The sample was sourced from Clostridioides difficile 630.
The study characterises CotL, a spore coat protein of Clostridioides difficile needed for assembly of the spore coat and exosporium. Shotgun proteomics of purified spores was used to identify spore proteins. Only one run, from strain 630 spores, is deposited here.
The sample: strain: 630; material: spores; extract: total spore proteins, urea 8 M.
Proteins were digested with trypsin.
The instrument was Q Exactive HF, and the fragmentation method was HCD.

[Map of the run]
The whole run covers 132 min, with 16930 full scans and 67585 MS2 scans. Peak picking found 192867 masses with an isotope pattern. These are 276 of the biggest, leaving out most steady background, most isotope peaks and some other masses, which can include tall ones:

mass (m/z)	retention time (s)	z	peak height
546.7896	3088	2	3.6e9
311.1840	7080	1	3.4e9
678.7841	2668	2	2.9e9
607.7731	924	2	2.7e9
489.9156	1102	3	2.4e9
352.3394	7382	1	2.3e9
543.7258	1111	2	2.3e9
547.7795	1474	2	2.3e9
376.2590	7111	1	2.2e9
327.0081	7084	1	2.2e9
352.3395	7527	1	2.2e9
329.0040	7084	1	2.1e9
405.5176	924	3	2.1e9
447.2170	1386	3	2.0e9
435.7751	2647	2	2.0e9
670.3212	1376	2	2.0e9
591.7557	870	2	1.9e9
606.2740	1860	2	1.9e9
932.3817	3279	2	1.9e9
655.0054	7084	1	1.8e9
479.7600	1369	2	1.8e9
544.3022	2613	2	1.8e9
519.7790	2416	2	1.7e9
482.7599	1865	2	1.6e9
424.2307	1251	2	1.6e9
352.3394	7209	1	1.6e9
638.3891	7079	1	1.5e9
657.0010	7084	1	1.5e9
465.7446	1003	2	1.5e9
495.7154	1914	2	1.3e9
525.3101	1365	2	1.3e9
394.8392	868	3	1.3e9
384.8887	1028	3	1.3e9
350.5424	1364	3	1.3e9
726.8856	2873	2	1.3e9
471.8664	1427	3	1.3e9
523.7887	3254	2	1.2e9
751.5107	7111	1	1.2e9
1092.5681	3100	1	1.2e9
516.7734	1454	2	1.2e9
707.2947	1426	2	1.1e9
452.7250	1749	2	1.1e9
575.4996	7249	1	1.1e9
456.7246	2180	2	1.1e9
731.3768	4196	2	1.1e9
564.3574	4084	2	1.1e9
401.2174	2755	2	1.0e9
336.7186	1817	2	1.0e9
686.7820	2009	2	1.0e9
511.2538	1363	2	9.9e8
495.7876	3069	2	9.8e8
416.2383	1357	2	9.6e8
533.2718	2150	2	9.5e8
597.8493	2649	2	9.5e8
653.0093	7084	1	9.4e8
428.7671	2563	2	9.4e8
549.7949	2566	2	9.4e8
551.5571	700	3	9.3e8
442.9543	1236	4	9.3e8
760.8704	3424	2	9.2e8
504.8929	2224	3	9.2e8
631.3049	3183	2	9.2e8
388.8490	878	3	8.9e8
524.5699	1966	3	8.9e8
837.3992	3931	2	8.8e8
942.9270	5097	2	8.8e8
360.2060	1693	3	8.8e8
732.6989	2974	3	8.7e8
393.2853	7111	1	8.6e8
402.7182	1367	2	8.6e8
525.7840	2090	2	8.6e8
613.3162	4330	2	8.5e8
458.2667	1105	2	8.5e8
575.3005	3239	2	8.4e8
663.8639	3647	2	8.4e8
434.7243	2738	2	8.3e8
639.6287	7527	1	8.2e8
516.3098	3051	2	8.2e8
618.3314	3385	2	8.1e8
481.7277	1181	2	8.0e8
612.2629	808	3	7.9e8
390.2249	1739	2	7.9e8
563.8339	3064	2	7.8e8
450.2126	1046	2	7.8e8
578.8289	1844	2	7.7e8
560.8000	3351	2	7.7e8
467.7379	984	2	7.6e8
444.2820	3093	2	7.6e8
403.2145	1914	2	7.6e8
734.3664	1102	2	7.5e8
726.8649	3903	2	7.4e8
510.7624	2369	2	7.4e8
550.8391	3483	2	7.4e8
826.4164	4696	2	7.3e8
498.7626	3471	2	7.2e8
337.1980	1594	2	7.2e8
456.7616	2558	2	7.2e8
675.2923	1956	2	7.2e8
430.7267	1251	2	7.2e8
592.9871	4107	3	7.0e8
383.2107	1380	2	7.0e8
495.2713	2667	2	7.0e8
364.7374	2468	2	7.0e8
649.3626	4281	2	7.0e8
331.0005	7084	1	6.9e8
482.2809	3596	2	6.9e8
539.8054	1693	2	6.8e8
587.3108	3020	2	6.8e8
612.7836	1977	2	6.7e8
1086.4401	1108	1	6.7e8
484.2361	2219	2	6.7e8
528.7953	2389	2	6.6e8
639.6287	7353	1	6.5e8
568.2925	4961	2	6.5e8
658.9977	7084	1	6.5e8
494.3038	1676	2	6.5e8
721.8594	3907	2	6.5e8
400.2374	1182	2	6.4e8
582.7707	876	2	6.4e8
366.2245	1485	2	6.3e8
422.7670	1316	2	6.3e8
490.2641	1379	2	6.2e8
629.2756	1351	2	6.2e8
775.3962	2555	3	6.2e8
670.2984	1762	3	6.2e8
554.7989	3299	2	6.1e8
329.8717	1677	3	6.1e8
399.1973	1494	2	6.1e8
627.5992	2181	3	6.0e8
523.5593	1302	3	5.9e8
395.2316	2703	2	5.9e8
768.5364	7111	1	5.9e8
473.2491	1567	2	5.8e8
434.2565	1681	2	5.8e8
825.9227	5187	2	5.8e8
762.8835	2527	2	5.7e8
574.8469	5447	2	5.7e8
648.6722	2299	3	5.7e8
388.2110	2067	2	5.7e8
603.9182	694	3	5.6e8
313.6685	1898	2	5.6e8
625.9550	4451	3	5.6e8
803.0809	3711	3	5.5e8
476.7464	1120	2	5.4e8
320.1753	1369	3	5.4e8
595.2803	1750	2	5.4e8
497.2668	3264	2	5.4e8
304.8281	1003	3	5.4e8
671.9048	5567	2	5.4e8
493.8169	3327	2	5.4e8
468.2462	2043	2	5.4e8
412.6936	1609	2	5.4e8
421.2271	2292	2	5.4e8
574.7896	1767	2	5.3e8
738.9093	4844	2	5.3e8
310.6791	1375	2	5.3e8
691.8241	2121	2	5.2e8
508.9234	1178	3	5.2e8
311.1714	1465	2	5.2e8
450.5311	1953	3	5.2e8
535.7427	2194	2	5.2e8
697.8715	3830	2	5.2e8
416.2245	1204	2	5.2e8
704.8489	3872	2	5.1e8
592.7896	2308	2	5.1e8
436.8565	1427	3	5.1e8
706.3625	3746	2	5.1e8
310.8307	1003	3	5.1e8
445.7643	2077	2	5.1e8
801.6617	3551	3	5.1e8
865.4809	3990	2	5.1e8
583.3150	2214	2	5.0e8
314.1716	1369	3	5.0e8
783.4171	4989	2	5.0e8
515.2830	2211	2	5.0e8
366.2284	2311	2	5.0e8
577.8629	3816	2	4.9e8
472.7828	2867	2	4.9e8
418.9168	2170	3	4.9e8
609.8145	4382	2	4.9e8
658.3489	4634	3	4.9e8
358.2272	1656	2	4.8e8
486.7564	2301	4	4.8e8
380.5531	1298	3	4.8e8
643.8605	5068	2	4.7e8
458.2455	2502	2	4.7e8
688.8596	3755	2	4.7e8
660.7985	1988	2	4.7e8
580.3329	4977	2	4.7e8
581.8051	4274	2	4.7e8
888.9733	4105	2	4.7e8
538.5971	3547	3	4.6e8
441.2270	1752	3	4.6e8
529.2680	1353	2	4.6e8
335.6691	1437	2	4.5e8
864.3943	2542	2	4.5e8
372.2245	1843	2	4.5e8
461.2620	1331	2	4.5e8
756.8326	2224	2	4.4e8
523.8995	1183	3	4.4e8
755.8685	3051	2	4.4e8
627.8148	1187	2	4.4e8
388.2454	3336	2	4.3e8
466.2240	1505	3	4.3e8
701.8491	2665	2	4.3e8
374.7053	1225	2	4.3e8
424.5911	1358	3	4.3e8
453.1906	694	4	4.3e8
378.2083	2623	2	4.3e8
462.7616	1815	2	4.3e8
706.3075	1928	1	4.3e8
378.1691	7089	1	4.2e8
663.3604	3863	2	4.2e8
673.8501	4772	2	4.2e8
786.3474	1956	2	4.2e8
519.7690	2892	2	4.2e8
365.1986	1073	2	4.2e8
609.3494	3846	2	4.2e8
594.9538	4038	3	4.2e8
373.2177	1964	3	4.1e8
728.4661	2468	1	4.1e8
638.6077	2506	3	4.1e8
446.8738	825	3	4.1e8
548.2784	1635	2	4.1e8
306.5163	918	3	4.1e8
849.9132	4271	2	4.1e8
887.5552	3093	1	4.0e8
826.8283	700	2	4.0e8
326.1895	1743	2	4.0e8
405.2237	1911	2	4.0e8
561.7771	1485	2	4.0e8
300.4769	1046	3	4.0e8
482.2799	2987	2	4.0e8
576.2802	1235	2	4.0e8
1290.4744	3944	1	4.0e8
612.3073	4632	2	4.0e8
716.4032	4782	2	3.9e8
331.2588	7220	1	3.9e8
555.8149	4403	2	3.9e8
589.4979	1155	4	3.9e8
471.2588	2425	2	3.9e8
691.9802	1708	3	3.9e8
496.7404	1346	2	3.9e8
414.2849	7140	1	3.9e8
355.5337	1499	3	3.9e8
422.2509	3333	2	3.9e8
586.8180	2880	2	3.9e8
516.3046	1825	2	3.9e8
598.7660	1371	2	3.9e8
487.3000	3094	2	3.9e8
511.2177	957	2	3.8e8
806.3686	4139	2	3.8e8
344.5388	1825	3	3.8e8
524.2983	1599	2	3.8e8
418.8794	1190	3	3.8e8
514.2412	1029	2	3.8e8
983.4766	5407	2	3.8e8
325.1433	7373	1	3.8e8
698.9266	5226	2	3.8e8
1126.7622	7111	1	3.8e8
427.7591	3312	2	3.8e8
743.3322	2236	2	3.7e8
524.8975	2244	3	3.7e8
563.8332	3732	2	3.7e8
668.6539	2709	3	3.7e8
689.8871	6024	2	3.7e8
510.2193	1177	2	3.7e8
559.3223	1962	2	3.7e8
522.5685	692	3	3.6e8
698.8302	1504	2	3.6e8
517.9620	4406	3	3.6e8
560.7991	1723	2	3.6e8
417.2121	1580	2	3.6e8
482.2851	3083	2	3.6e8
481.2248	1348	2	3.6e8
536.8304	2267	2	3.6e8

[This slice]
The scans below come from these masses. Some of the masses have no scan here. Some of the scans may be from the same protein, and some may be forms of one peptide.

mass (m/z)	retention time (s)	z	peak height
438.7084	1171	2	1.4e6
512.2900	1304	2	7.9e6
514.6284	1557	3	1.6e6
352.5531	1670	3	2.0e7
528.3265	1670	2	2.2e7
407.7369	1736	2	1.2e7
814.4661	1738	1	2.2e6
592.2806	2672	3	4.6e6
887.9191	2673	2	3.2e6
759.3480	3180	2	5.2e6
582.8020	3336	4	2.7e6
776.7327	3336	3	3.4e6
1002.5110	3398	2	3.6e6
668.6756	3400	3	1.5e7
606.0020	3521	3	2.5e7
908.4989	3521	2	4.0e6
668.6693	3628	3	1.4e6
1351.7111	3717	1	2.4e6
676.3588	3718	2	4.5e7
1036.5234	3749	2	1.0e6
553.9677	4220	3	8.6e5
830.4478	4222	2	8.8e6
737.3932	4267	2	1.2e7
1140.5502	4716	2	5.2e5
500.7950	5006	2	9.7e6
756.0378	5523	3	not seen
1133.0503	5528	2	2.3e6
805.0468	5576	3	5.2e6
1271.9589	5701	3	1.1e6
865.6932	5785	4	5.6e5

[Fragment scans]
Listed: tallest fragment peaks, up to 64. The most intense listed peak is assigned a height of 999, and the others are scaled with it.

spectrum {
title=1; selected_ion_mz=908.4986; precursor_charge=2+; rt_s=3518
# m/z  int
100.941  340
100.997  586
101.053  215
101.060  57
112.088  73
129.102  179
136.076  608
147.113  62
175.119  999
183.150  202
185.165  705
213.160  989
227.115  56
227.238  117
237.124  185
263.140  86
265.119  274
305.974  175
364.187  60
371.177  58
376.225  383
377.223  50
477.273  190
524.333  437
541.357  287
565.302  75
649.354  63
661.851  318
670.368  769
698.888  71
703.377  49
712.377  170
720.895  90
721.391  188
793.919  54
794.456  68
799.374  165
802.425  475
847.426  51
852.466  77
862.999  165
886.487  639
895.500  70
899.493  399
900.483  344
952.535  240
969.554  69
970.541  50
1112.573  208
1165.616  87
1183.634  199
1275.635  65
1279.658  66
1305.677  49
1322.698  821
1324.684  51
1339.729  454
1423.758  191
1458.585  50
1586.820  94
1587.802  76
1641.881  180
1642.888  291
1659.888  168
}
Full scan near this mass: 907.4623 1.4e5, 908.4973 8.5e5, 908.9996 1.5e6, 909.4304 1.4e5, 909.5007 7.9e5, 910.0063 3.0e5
ID: IVYTPLC[+57.0215]GTGNVPIRR
Reliability: 90%
Peak identities: 175.119 y1 +R, 541.357 y4 +PIR, 969.554 y9, 565.302 y10++ +C[+57.0215], 1339.729 y12 +PL, 670.368 y12++, 720.895 y13++ +T, 802.425 y14++ +Y, 213.160 b2 +IV, 376.225 b3 +Y, 477.273 b4 +T, 1275.635 b12, 1641.881 b15 +PIR, 524.333 y4-NH3, 794.456 y7-NH3, 952.535 y9-NH3, 1112.573 y10-NH3, 1322.698 y12-NH3, 661.851 y12-NH3++, 1423.758 y13-NH3, 712.377 y13-NH3++, 1586.820 y14-NH3, 793.919 y14-NH3++, 185.165 a2, 899.493 parent-H2O++, 237.124 int(YT-CO), 263.140 int(VY), 265.119 int(YT), 364.187 int(VYT), 371.177 int(PLC[+57.0215]), 112.088 R-NH3 immonium, 136.076 Y immonium, 1642.888 b15 iso1

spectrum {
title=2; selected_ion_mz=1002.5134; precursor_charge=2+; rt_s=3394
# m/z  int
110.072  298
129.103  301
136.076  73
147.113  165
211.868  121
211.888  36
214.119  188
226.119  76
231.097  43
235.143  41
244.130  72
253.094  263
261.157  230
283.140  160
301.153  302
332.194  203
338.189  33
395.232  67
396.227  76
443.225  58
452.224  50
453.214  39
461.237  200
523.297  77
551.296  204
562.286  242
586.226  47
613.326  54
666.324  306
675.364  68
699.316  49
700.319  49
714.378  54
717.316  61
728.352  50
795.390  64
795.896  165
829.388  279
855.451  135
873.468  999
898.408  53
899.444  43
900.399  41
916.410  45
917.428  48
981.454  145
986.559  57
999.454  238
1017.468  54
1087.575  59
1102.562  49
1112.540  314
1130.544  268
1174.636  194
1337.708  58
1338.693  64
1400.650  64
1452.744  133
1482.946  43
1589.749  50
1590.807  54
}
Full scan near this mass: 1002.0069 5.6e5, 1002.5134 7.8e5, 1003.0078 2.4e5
ID: VNSIHDYSTIPTLTEANK as its M+1 isotope
Reliability: 99%
Peak identities: 147.113 y1 +K, 261.157 y2 +N, 332.194 y3 +A, 461.237 y4 +E, 562.286 y5 +T, 675.364 y6 +L, 873.468 y8 +PT, 986.559 y9 +I, 1174.636 y11 +ST, 1337.708 y12 +Y, 1452.744 y13 +D, 795.390 y14++ +H, 214.119 b2 +VN, 301.153 b3 +S, 551.296 b5 +IH, 666.324 b6 +D, 829.388 b7 +Y, 916.410 b8 +S, 1017.468 b9 +T, 1130.544 b10 +I, 129.103 y1-H2O, 244.130 y2-NH3, 443.225 y4-H2O, 855.451 y8-H2O, 283.140 b3-H2O, 396.227 b4-H2O, 898.408 b8-H2O, 999.454 b9-H2O, 1112.540 b10-H2O, 523.297 a5, 1102.562 a10, 231.097 int(TE), 253.094 int(HD), 452.224 int(NSIH), 453.214 int(SIHD), 613.326 int(PTLTEA), 110.072 H immonium, 136.076 Y immonium, 795.896 y14++ iso1

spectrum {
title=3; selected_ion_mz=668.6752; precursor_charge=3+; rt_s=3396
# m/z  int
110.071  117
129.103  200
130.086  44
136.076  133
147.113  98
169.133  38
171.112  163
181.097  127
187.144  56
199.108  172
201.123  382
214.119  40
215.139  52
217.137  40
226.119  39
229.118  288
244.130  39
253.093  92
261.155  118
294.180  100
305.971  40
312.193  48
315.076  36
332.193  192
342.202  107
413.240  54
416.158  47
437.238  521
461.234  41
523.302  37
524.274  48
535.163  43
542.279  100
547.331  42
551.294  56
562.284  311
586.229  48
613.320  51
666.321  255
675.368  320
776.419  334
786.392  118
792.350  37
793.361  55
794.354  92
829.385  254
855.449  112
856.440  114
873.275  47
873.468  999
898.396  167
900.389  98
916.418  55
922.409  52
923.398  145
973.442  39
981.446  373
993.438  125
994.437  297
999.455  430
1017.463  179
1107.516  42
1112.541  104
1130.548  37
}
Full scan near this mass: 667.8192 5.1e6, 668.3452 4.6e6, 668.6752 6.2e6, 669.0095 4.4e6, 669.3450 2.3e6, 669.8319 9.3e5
ID: VNSIHDYSTIPTLTEANK as its M+1 isotope
Reliability: 99%
Peak identities: 147.113 y1 +K, 261.155 y2 +N, 332.193 y3 +A, 461.234 y4 +E, 562.284 y5 +T, 675.368 y6 +L, 776.419 y7 +T, 873.468 y8 +P, 437.238 y8++, 214.119 b2 +VN, 551.294 b5 +SIH, 666.321 b6 +D, 829.385 b7 +Y, 916.418 b8 +S, 1017.463 b9 +T, 1130.548 b10 +I, 129.103 y1-H2O, 130.086 y1-NH3, 244.130 y2-NH3, 856.440 y8-NH3, 786.392 y14-H2O++, 999.455 b9-H2O, 1112.541 b10-H2O, 523.302 a5, 171.112 int(PT-CO), 181.097 int(PT-H2O), 187.144 int(TI-CO), 199.108 int(PT), 201.123 int(SI), 215.139 int(TI), 253.093 int(HD), 294.180 int(TIP-H2O), 312.193 int(TIP), 413.240 int(TIPT), 416.158 int(HDY), 542.279 int(PTLTE), 613.320 int(PTLTEA), 110.071 H immonium, 136.076 Y immonium

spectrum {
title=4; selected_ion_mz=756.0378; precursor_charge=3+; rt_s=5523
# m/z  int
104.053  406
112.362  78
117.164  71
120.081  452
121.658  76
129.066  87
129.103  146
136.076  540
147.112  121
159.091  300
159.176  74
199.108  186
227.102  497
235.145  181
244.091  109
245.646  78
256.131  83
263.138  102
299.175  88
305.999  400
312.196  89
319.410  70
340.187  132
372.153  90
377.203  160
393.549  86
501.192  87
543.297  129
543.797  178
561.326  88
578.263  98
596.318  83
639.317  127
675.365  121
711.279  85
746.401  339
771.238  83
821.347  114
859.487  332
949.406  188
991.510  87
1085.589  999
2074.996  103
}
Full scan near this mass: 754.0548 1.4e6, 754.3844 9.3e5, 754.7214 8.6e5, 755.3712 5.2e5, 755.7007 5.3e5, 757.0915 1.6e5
ID: VYWEDGAQVMPEIANAITEK as its M+2 isotope
Reliability: 99%
Peak identities: 147.112 y1 +K, 377.203 y3 +TE, 245.646 y4++ +I, 561.326 y5 +A, 675.365 y6 +N, 746.401 y7 +A, 859.487 y8 +I, 1085.589 y10 +PE, 543.297 y10++, 263.138 b2 +VY, 578.263 b4 +WE, 821.347 b7 +DGA, 949.406 b8 +Q, 129.103 y1-H2O, 235.145 a2, 129.066 int(GA), 199.108 int(PE-CO), 227.102 int(PE), 244.091 int(DGA), 340.187 int(PEI), 372.153 int(DGAQ), 104.053 M immonium, 136.076 Y immonium, 159.091 W immonium, 543.797 y10++ iso1

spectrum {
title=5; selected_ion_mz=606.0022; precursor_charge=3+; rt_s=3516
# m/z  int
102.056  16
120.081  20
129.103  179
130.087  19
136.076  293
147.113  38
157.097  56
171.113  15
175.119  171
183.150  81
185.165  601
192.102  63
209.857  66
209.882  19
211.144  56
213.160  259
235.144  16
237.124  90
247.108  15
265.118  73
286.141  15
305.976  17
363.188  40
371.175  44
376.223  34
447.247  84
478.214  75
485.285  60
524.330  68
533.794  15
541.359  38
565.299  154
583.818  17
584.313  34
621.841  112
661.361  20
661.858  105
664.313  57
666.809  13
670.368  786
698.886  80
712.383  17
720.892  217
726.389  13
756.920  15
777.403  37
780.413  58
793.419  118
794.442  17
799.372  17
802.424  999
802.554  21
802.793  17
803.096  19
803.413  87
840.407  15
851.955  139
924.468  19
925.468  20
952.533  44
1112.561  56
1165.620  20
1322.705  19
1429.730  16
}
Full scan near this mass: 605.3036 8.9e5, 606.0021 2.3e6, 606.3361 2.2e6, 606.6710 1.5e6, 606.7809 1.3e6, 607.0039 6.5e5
Same neutral mass as scan 1, at another charge and at about the same time. Recurring here: that scan's b2, b3, y1, y4, y10++, y12++, y13++ and y14++.
ID: IVYTPLC[+57.0215]GTGNVPIRR
Reliability: 99%
Peak identities: 175.119 y1 +R, 541.359 y4 +PIR, 485.285 y9++, 565.299 y10++ +C[+57.0215], 621.841 y11++ +L, 670.368 y12++ +P, 720.892 y13++ +T, 802.424 y14++ +Y, 851.955 y15++ +V, 213.160 b2 +IV, 376.223 b3 +Y, 524.330 y4-NH3, 952.533 y9-NH3, 1112.561 y10-NH3, 1322.705 y12-NH3, 661.361 y12-H2O++, 661.858 y12-NH3++, 712.383 y13-NH3++, 793.419 y14-H2O++, 185.165 a2, 183.150 int(PL-CO), 211.144 int(PL), 237.124 int(YT-CO), 247.108 int(YT-H2O), 265.118 int(YT), 371.175 int(PLC[+57.0215]), 136.076 Y immonium

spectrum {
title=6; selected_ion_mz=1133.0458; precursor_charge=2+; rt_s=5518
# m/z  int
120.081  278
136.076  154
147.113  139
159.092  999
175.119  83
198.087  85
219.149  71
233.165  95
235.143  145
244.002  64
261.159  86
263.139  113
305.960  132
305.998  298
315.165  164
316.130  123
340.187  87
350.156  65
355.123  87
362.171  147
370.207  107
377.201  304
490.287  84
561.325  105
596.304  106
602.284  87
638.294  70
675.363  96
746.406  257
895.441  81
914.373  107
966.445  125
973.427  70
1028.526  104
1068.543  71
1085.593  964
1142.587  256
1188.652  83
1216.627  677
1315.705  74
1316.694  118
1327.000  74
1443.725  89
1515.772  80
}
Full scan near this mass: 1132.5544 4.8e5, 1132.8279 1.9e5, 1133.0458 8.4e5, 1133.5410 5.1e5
ID: VYWEDGAQVMPEIANAITEK as its M+1 isotope
Reliability: 55%
Close rivals: VYWEDGAQ[+0.9840]VMPEIANAITEK - 40%
The extra dalton could be deamidation or an isotope peak.
Peak identities, taking the likeliest candidate: 147.113 y1 +K, 377.201 y3 +TE, 490.287 y4 +I, 561.325 y5 +A, 675.363 y6 +N, 746.406 y7 +A, 1085.593 y10 +PEI, 1216.627 y11 +M, 1315.705 y12 +V, 263.139 b2 +VY, 235.143 a2, 316.130 int(WE), 340.187 int(PEI), 370.207 int(IANA), 596.304 int(PEIANA), 136.076 Y immonium, 159.092 W immonium

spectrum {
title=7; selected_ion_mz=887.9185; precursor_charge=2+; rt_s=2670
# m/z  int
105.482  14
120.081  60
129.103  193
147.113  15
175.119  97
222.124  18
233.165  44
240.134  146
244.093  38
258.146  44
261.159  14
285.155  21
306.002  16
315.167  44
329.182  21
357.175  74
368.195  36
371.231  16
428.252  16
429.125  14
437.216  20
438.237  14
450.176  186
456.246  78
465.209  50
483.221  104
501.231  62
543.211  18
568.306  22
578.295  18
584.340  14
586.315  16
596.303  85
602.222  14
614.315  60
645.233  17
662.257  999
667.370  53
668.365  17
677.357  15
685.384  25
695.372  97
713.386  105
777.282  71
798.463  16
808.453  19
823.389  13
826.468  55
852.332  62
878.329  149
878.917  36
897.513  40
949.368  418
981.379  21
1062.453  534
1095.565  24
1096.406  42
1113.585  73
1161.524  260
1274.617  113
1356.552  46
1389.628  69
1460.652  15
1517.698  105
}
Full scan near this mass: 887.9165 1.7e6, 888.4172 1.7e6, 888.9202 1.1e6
ID: EKGADLVIATDPDC[+57.0215]DR
Reliability: 99%
Peak identities: 175.119 y1 +R, 450.176 y3 +C[+57.0215]D, 662.257 y5 +PD, 777.282 y6 +D, 878.329 y7 +T, 949.368 y8 +A, 1062.453 y9 +I, 1161.524 y10 +V, 1274.617 y11 +L, 1389.628 y12 +D, 1460.652 y13 +A, 1517.698 y14 +G, 823.389 y15++ +K, 258.146 b2 +EK, 315.167 b3 +G, 501.231 b5 +AD, 614.315 b6 +L, 713.386 b7 +V, 826.468 b8 +I, 897.513 b9 +A, 1113.585 b11 +TD, 645.233 y5-NH3, 240.134 b2-H2O, 368.195 b4-H2O, 483.221 b5-H2O, 596.303 b6-H2O, 695.372 b7-H2O, 808.453 b8-H2O, 1095.565 b11-H2O, 685.384 a7, 878.917 parent-H2O++, 244.093 int(GAD), 357.175 int(GADL)

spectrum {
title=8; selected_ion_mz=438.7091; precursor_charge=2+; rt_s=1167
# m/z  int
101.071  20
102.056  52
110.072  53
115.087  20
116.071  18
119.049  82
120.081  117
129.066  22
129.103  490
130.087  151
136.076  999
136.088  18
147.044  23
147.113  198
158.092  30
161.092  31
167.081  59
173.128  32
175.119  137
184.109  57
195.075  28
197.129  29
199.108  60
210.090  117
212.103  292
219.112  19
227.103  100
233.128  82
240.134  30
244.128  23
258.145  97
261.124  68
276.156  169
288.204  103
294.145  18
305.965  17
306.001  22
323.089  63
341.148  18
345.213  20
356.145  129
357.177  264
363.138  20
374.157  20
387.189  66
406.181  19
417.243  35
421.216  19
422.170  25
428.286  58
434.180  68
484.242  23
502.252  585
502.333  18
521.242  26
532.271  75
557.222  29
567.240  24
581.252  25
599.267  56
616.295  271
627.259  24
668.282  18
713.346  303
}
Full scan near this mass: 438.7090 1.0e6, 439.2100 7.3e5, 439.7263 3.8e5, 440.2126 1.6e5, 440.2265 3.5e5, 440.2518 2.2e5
ID: YPNPEEK
Reliability: 90%
Peak identities: 147.113 y1 +K, 276.156 y2 +E, 502.252 y4 +PE, 616.295 y5 +N, 713.346 y6 +P, 357.177 y6++, 261.124 b2 +YP, 129.103 y1-H2O, 130.087 y1-NH3, 258.145 y2-H2O, 387.189 y3-H2O, 484.242 y4-H2O, 599.267 y5-NH3, 233.128 a2, 184.109 int(PN-CO), 199.108 int(PE-CO), 212.103 int(PN), 227.103 int(PE), 341.148 int(NPE), 356.145 int(PEE), 567.240 int(PNPEE), 102.056 E immonium, 136.076 Y immonium

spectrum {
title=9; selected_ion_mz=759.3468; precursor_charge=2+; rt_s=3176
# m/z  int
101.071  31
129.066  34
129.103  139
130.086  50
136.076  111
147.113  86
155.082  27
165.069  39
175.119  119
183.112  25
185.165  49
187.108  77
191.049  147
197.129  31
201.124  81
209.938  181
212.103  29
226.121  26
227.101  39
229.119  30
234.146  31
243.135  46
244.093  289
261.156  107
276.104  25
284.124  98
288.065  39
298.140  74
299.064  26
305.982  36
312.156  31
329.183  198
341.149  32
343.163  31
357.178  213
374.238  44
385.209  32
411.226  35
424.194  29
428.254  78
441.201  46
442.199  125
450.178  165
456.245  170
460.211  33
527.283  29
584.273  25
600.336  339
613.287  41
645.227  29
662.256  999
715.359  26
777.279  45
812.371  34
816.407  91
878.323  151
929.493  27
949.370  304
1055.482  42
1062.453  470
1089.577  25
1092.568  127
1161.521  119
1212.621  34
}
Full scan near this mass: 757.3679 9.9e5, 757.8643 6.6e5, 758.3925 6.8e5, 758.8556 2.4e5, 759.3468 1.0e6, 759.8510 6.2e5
Against scan 7, the neutral mass is about 257.14 Da lighter. Shared peaks include that scan's y1, y3, y5, y6, y7, y8, y9 and y10. Moved by the same mass: that scan's b5 to 244.093 (b3 here), b6 to 357.178 (b4 here), b7 to 456.245 (b5 here).
ID: GADLVIATDPDC[+57.0215]DR
Reliability: 99%
Peak identities: 175.119 y1 +R, 450.178 y3 +C[+57.0215]D, 662.256 y5 +PD, 777.279 y6 +D, 878.323 y7 +T, 949.370 y8 +A, 1062.453 y9 +I, 1161.521 y10 +V, 129.066 b2 +GA, 244.093 b3 +D, 357.178 b4 +L, 456.245 b5 +V, 645.227 y5-NH3, 101.071 a2, 329.183 a4, 201.124 int(DL-CO), 229.119 int(DL)

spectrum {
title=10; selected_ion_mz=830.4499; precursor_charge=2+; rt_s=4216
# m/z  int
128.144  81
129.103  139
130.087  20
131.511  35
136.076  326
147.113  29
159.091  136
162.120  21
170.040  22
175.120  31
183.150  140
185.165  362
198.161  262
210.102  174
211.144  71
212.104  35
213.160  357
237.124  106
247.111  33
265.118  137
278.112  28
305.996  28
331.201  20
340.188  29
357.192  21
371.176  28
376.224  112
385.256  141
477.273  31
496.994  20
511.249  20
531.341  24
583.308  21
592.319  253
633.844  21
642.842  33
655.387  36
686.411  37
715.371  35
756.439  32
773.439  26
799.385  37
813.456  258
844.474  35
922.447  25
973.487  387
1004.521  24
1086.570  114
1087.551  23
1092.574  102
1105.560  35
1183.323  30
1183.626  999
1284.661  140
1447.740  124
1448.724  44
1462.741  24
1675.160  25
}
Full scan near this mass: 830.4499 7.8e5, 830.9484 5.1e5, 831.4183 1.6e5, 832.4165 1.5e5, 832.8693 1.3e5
Against scan 1, the neutral mass is about 156.10 Da lighter. Recurring here: scan 1's b2, b3, b4 and y1. Shifted by that mass, divided by the ion's charge: that scan's y4 to 385.256 (y3 here), y9 to 813.456 (y8 here), y12 to 1183.626 (y11 here), y12++ to 592.319 (y11++ here), y13++ to 642.842 (y12++ here).
ID: IVYTPLC[+57.0215]GTGNVPIR
Reliability: 99%
Peak identities: 175.120 y1 +R, 385.256 y3 +PI, 655.387 y6 +GNV, 756.439 y7 +T, 813.456 y8 +G, 973.487 y9 +C[+57.0215], 1086.570 y10 +L, 1183.626 y11 +P, 592.319 y11++, 1284.661 y12 +T, 642.842 y12++, 1447.740 y13 +Y, 213.160 b2 +IV, 376.224 b3 +Y, 477.273 b4 +T, 583.308 y11-H2O++, 633.844 y12-H2O++, 715.371 y13-H2O++, 185.165 a2, 183.150 int(PL-CO), 211.144 int(PL), 237.124 int(YT-CO), 265.118 int(YT), 371.176 int(PLC[+57.0215]), 136.076 Y immonium

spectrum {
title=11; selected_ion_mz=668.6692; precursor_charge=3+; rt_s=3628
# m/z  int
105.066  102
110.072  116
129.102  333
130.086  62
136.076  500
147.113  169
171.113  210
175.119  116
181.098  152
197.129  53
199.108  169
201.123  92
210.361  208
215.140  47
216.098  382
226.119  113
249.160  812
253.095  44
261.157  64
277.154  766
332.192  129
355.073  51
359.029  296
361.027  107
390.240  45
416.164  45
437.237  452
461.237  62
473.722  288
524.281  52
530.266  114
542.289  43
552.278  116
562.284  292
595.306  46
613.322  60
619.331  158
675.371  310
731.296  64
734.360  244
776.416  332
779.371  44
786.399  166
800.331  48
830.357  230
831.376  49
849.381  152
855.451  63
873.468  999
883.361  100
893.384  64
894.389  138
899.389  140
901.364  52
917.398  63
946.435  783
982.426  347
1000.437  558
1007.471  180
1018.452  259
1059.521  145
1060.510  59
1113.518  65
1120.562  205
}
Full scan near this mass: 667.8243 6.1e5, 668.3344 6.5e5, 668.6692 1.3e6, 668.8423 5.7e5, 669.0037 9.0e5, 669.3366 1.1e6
ID: VN[+0.9840]SIHDYSTIPTLTEANK
Reliability: 95%
Peak identities: 147.113 y1 +K, 261.157 y2 +N, 332.192 y3 +A, 461.237 y4 +E, 562.284 y5 +T, 675.371 y6 +L, 776.416 y7 +T, 873.468 y8 +P, 437.237 y8++, 552.278 b5, 917.398 b8 +DYS, 1018.452 b9 +T, 129.102 y1-H2O, 130.086 y1-NH3, 855.451 y8-H2O, 899.389 b8-H2O, 1000.437 b9-H2O, 1113.518 b10-H2O, 524.281 a5, 171.113 int(PT-CO), 181.098 int(PT-H2O), 197.129 int(TI-H2O), 199.108 int(PT), 201.123 int(SI), 215.140 int(TI), 253.095 int(HD), 613.322 int(PTLTEA), 110.072 H immonium, 136.076 Y immonium

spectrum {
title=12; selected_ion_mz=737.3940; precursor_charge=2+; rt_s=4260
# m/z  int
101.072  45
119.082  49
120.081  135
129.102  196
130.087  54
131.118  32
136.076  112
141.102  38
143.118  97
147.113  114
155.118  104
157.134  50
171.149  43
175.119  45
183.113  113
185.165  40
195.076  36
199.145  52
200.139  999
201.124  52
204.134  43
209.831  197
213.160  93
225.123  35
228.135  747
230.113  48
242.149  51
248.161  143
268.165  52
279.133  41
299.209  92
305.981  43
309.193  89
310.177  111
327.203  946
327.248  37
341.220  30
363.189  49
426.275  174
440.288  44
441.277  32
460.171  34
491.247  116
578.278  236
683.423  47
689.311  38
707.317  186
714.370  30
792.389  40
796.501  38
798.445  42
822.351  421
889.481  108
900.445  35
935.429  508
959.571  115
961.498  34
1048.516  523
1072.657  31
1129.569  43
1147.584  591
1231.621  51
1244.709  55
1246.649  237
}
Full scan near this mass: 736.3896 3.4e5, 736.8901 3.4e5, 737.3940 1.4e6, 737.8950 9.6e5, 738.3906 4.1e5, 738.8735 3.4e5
ID: NLVVLLDESQDTK
Reliability: 99%
Peak identities: 147.113 y1 +K, 248.161 y2 +T, 363.189 y3 +D, 491.247 y4 +Q, 578.278 y5 +S, 707.317 y6 +E, 822.351 y7 +D, 935.429 y8 +L, 1048.516 y9 +L, 1147.584 y10 +V, 1246.649 y11 +V, 228.135 b2 +NL, 327.203 b3 +V, 426.275 b4 +V, 129.102 y1-H2O, 130.087 y1-NH3, 689.311 y6-H2O, 1129.569 y10-H2O, 309.193 b3-H2O, 310.177 b3-NH3, 200.139 a2, 299.209 a3, 171.149 int(VV-CO), 185.165 int(LV-CO), 199.145 int(VV), 213.160 int(LV), 460.171 int(DESQ), 101.072 Q immonium
Another precursor seems to contribute: TQGDIYIGVVGPVR (2+), giving 175.119 y1, 230.113 b2, 683.423 y7, 796.501 y8, 959.571 y9, 1072.657 y10

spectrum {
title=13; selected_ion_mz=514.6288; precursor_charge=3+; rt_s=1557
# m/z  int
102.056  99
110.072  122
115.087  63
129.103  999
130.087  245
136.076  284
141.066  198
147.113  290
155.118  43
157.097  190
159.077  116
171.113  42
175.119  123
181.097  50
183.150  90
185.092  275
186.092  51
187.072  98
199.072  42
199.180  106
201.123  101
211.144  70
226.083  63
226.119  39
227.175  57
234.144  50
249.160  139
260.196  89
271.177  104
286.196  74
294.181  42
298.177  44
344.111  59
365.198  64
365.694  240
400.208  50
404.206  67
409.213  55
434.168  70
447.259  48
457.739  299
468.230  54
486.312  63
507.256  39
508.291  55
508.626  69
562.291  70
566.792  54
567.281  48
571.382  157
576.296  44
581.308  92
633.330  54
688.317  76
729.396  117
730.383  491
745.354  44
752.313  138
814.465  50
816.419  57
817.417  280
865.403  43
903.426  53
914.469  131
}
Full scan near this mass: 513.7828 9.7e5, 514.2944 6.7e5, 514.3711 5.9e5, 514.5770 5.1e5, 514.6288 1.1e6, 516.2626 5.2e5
ID: ENNKLKENPTIIK as its M+1 isotope
Reliability: 90%
Peak identities: 147.113 y1 +K, 260.196 y2 +I, 571.382 y5 +PTI, 286.196 y5++, 814.465 y7 +EN, 129.103 y1-H2O, 130.087 y1-NH3, 226.083 b2-H2O, 581.308 b5-H2O, 576.296 b10-NH3++, 102.056 a1, 508.291 parent-H2O+++, 508.626 parent-NH3+++

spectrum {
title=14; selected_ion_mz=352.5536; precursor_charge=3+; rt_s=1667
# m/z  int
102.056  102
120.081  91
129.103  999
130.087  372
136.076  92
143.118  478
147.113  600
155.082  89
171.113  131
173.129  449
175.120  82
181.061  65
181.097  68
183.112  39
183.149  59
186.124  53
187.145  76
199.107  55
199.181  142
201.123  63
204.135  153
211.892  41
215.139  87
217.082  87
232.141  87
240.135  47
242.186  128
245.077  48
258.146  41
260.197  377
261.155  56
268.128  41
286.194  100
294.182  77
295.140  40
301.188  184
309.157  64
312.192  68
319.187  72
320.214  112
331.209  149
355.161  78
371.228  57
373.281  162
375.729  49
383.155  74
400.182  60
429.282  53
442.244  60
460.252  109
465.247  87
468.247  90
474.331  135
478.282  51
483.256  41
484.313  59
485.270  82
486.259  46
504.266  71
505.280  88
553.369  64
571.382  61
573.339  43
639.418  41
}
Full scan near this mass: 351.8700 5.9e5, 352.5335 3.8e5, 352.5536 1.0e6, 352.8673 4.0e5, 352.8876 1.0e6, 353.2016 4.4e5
ID: LKENPTIIK
Reliability: 99%
Peak identities: 147.113 y1 +K, 260.197 y2 +I, 373.281 y3 +I, 187.145 y3++, 474.331 y4 +T, 571.382 y5 +P, 286.194 y5++, 242.186 b2 +LK, 371.228 b3 +E, 485.270 b4 +N, 129.103 y1-H2O, 130.087 y1-NH3, 553.369 y5-H2O, 468.247 b4-NH3, 294.182 int(PTI-H2O), 312.192 int(PTI), 102.056 E immonium

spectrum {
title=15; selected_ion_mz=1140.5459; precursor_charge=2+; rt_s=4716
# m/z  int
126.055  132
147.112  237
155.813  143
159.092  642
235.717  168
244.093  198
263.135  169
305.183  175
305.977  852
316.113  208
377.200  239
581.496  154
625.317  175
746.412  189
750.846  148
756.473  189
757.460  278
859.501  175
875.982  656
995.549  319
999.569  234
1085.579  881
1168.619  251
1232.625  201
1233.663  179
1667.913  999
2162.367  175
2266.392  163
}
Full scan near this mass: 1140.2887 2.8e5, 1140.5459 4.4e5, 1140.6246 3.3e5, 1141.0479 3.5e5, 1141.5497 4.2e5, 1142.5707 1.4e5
ID: VYWEDGAQVM[+15.9949]PEIANAITEK
Reliability: 90%
Peak identities: 147.112 y1 +K, 377.200 y3 +TE, 746.412 y7, 859.501 y8 +I, 1085.579 y10 +PE, 1232.625 y11 +M[+15.9949], 263.135 b2 +VY, 1168.619 y11-CH4SO, 244.093 int(DGA), 159.092 W immonium

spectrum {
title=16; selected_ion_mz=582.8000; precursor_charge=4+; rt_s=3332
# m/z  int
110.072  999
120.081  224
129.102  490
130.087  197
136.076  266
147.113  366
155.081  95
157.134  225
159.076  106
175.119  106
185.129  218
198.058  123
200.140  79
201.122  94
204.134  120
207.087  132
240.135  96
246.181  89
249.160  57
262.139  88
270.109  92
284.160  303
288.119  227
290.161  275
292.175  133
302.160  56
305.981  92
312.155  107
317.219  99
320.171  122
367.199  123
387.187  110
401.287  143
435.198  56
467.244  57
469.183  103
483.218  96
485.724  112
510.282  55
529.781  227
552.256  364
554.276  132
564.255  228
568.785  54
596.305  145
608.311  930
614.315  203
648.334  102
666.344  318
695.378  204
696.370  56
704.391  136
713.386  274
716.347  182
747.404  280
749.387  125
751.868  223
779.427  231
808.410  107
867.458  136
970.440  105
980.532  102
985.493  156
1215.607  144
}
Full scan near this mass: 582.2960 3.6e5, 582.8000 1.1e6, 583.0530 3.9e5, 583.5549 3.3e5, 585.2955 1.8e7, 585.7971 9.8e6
Compared with scan 7, this peptide measures about 553.35 Da heavier. Recurring here: scan 7's b6 and b7. Moved by the same mass: that scan's y5 to 1215.607 (y11 here).
ID: EKGADLVIATDPDC[+57.0215]DRVGVAVK
Reliability: 90%
Peak identities: 147.113 y1 +K, 246.181 y2 +V, 317.219 y3 +A, 1215.607 y11, 608.311 y11++, 716.347 y13++ +TD, 751.868 y14++ +A, 808.410 y15++ +I, 648.334 y18+++ +DLV, 614.315 b6, 713.386 b7 +V, 129.102 y1-H2O, 130.087 y1-NH3, 240.135 b2-H2O, 483.218 b5-H2O, 596.305 b6-H2O, 695.378 b7-H2O, 980.532 b10-H2O, 270.109 int(ATD-H2O), 288.119 int(ATD)

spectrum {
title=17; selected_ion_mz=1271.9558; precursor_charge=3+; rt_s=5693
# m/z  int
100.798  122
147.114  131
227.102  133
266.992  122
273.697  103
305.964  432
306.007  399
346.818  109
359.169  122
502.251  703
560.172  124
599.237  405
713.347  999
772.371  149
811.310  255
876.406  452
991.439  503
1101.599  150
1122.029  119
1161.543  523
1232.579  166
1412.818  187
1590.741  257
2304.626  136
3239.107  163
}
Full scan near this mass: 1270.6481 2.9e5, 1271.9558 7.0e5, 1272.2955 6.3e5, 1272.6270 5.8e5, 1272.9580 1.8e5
ID: ALKEVGFENIIVVPEEENPDPNFAGLDYPNPEEK as its M+1 isotope
Reliability: 85%
Close rivals: ALKEVGFENIIVVPEEEN[+0.9840]PDPNFAGLDYPNPEEK - 5%
The extra dalton could be deamidation or an isotope peak.
Peak identities, taking the likeliest candidate: 147.114 y1 +K, 502.251 y4 +PEE, 713.347 y6 +PN, 876.406 y7 +Y, 991.439 y8 +D, 1161.543 y10 +GL, 1232.579 y11 +A, 1590.741 y14 +PNF, 1101.599 b10, 1412.818 b13 +IVV, 227.102 int(PE), 359.169 int(PNF)

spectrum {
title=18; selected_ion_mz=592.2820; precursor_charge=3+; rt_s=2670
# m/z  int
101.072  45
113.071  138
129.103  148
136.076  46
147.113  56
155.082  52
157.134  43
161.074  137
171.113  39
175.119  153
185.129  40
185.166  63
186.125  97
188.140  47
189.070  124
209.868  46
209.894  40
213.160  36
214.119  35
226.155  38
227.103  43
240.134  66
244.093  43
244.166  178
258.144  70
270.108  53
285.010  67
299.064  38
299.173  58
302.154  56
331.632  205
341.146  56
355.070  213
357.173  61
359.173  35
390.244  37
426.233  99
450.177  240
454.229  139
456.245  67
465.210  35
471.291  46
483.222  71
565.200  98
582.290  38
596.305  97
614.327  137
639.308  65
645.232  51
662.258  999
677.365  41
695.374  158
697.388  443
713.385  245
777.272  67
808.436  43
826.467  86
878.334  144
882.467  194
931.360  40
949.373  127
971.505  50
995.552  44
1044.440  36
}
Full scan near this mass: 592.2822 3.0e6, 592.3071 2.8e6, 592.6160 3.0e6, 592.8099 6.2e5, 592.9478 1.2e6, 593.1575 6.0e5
Same neutral mass as scan 7, in a different charge state and at about the same time. Shared peaks include that scan's b2, b7, b8, y1, y3, y5, y7 and y8.
ID: EKGADLVIATDPDC[+57.0215]DR
Reliability: 99%
Peak identities: 175.119 y1 +R, 450.177 y3 +C[+57.0215]D, 565.200 y4 +D, 662.258 y5 +P, 331.632 y5++, 878.334 y7 +TD, 949.373 y8 +A, 258.144 b2 +EK, 713.385 b7, 826.467 b8 +I, 645.232 y5-NH3, 931.360 y8-H2O, 1044.440 y9-H2O, 240.134 b2-H2O, 483.222 b5-H2O, 596.305 b6-H2O, 695.374 b7-H2O, 157.134 int(IA-CO), 185.129 int(IA), 185.166 int(LV-CO), 186.125 int(KG), 213.160 int(LV), 244.093 int(GAD)

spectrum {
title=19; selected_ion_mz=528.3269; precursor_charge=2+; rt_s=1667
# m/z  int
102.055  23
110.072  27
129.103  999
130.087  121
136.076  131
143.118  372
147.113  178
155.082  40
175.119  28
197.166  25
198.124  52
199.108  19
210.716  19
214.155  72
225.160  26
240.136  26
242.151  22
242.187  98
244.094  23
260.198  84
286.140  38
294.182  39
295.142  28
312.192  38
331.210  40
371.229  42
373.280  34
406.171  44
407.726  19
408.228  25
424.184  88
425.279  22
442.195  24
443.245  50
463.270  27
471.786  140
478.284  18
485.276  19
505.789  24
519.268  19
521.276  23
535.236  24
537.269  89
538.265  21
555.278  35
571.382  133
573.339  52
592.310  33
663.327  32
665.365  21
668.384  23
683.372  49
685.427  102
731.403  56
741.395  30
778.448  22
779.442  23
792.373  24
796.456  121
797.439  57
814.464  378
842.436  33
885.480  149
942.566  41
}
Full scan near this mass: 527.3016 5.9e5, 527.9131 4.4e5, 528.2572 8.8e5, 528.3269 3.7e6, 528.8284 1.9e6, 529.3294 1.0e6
The same neutral mass as scan 14, at another charge and at about the same time. Shared peaks include that scan's b2, b3, b4, y1, y2, y3 and y5.
ID: LKENPTIIK
Reliability: 99%
Peak identities: 147.113 y1 +K, 260.198 y2 +I, 373.280 y3 +I, 571.382 y5 +PT, 685.427 y6 +N, 814.464 y7 +E, 942.566 y8 +K, 471.786 y8++, 242.187 b2 +LK, 371.229 b3 +E, 485.276 b4 +N, 683.372 b6 +PT, 796.456 b7 +I, 129.103 y1-H2O, 130.087 y1-NH3, 797.439 y7-NH3, 463.270 y8-NH3++, 225.160 b2-NH3, 665.365 b6-H2O, 778.448 b7-H2O, 294.182 int(PTI-H2O), 312.192 int(PTI), 425.279 int(PTII), 442.195 int(ENPT), 102.055 E immonium

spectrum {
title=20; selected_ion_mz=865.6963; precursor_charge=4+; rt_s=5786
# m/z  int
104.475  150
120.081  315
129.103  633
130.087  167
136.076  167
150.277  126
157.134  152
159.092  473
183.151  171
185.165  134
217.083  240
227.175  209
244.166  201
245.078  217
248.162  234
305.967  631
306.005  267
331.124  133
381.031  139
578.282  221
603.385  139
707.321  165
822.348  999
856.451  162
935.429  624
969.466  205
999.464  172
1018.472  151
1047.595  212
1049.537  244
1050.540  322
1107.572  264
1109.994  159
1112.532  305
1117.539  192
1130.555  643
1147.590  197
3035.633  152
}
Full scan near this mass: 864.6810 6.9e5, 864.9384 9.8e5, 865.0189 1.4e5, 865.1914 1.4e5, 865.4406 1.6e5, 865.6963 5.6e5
ID: VNSIHDYSTIPTLTEANKNLVVLLDESQDTK as its M+2 isotope
Reliability: 20%
Close rivals: VNSIHDYSTIPTLTEANKN[+0.9840]LVVLLDESQDTK as its M+1 isotope - 20%; VNSIHDYSTIPTLTEAN[+0.9840]KNLVVLLDESQDTK as its M+1 isotope - 15%; another sequence or form - 45%
The extra dalton could be deamidation or an isotope peak.
Peak identities, taking the likeliest candidate: 248.162 y2 +TK, 578.282 y5 +SQD, 707.321 y6 +E, 822.348 y7 +D, 935.429 y8 +L, 1147.590 y10 +VL, 1130.555 b10, 129.103 y1-H2O, 130.087 y1-NH3, 1107.572 y20-NH3++, 999.464 b9-H2O, 1112.532 b10-H2O, 217.083 int(ES), 227.175 int(LL), 245.078 int(DE), 331.124 int(SQD), 136.076 Y immonium

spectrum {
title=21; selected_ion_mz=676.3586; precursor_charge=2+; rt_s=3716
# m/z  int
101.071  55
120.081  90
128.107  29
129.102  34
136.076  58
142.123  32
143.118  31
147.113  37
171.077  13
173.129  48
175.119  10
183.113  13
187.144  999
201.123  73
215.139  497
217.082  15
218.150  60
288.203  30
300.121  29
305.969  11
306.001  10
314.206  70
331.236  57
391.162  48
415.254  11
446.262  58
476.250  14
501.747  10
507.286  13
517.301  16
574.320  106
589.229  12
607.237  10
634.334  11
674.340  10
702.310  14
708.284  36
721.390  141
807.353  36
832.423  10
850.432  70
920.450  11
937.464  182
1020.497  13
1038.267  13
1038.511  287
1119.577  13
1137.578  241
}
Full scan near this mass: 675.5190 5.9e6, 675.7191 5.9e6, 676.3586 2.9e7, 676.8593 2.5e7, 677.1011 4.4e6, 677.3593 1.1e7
ID: TIVTSEFGADIAK
Reliability: 99%
Peak identities: 147.113 y1 +K, 218.150 y2 +A, 331.236 y3 +I, 446.262 y4 +D, 517.301 y5 +A, 574.320 y6 +G, 721.390 y7 +F, 850.432 y8 +E, 937.464 y9 +S, 1038.511 y10 +T, 1137.578 y11 +V, 215.139 b2 +TI, 314.206 b3 +V, 415.254 b4 +T, 129.102 y1-H2O, 201.123 y2-NH3, 832.423 y8-H2O, 1020.497 y10-H2O, 1119.577 y11-H2O, 187.144 a2, 217.082 int(SE), 391.162 int(FGAD), 120.081 F immonium

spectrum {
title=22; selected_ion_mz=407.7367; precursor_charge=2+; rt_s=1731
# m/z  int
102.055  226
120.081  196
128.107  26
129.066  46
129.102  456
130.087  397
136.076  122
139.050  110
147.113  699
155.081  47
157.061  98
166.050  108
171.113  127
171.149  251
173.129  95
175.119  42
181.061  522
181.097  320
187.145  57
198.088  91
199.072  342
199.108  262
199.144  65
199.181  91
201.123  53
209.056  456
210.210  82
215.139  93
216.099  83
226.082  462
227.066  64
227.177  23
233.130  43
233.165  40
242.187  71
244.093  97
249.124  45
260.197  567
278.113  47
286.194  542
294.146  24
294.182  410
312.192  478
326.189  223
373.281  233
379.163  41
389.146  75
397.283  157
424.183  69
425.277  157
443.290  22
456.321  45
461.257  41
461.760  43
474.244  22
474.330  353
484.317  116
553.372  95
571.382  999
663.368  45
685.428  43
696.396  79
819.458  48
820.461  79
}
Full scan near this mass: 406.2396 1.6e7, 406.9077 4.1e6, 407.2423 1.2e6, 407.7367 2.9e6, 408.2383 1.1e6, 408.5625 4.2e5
Against scan 14, this peptide measures about 241.18 Da lighter. Recurring here: that scan's y1, y2, y3, y4, y5 and y5++. Shifted by that mass: that scan's b4 to 244.093 (b2 here).
ID: ENPTIIK
Reliability: 98%
Peak identities: 147.113 y1 +K, 260.197 y2 +I, 373.281 y3 +I, 474.330 y4 +T, 571.382 y5 +P, 286.194 y5++, 685.428 y6 +N, 244.093 b2 +EN, 129.102 y1-H2O, 130.087 y1-NH3, 242.187 y2-H2O, 456.321 y4-H2O, 553.372 y5-H2O, 226.082 b2-H2O, 227.066 b2-NH3, 424.183 b4-H2O, 102.055 a1, 216.099 a2, 171.113 int(PT-CO), 181.097 int(PT-H2O), 187.145 int(TI-CO), 199.108 int(PT), 199.181 int(II-CO), 215.139 int(TI), 227.177 int(II), 294.182 int(PTI-H2O), 312.192 int(PTI), 425.277 int(PTII)

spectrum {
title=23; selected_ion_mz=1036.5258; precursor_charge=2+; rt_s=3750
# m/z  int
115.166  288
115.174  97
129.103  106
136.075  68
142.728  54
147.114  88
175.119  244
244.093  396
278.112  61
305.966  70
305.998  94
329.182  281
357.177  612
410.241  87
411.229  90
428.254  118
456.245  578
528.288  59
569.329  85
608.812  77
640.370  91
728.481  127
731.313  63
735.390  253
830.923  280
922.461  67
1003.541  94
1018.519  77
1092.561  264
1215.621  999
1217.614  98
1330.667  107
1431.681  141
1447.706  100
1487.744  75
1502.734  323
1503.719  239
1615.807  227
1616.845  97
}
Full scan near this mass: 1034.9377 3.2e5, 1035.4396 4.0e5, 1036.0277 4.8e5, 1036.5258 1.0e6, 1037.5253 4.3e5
ID: GADLVIATDPDC[+57.0215]DRVGVAVK as its M+1 isotope
Reliability: 99%
Peak identities: 147.114 y1 +K, 728.481 y7, 1003.541 y9 +C[+57.0215]D, 1215.621 y11 +PD, 1330.667 y12 +D, 1431.681 y13 +T, 1502.734 y14 +A, 1615.807 y15 +I, 244.093 b3 +GAD, 357.177 b4 +L, 456.245 b5 +V, 569.329 b6 +I, 640.370 b7 +A, 129.103 y1-H2O, 329.182 a4, 428.254 a5

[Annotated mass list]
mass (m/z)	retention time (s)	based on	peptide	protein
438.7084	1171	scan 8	YPNPEEK	pgm
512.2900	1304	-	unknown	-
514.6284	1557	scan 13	ENNKLKENPTIIK as its M+1 isotope	pgm
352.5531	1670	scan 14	LKENPTIIK	pgm
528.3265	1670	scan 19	LKENPTIIK	pgm
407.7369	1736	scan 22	ENPTIIK	pgm
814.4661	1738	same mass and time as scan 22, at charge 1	ENPTIIK	pgm
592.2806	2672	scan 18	EKGADLVIATDPDC[+57.0215]DR	pgm
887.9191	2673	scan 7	EKGADLVIATDPDC[+57.0215]DR	pgm
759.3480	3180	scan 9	GADLVIATDPDC[+57.0215]DR	pgm
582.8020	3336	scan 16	EKGADLVIATDPDC[+57.0215]DRVGVAVK	pgm
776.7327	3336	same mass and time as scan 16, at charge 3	EKGADLVIATDPDC[+57.0215]DRVGVAVK	pgm
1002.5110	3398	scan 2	VNSIHDYSTIPTLTEANK as its M+1 isotope	pgm
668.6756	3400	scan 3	VNSIHDYSTIPTLTEANK as its M+1 isotope	pgm
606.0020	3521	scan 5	IVYTPLC[+57.0215]GTGNVPIRR	pgm
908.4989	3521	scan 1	IVYTPLC[+57.0215]GTGNVPIRR	pgm
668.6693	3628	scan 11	VN[+0.9840]SIHDYSTIPTLTEANK	pgm
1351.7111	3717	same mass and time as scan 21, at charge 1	TIVTSEFGADIAK	pgm
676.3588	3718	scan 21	TIVTSEFGADIAK	pgm
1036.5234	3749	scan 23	GADLVIATDPDC[+57.0215]DRVGVAVK as its M+1 isotope	pgm
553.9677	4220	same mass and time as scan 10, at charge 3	IVYTPLC[+57.0215]GTGNVPIR	pgm
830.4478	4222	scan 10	IVYTPLC[+57.0215]GTGNVPIR	pgm
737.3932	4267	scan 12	NLVVLLDESQDTK	pgm
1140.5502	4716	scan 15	VYWEDGAQVM[+15.9949]PEIANAITEK	pgm
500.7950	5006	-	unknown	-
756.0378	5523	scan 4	VYWEDGAQVMPEIANAITEK as its M+2 isotope	pgm
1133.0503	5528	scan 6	VYWEDGAQVMPEIANAITEK as its M+1 isotope (uncertain)	pgm
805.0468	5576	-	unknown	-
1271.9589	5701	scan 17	ALKEVGFENIIVVPEEENPDPNFAGLDYPNPEEK as its M+1 isotope	pgm
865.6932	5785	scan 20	VNSIHDYSTIPTLTEANKNLVVLLDESQDTK as its M+2 isotope (only a guess)	pgm, if the peptide is right

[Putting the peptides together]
- Scans 1, 2, 3, 4, 5, 6, 7, 8, 9, 10, 11, 12, 13, 14, 15, 16, 17, 18, 19, 21, 22 and 23: 15 peptides of Phosphoglucomutase (pgm, Q186D0). These scans cover residues 158-208, 232-281, 293-314 and 342-367 of its 565 residues. Scan 20 may belong here too.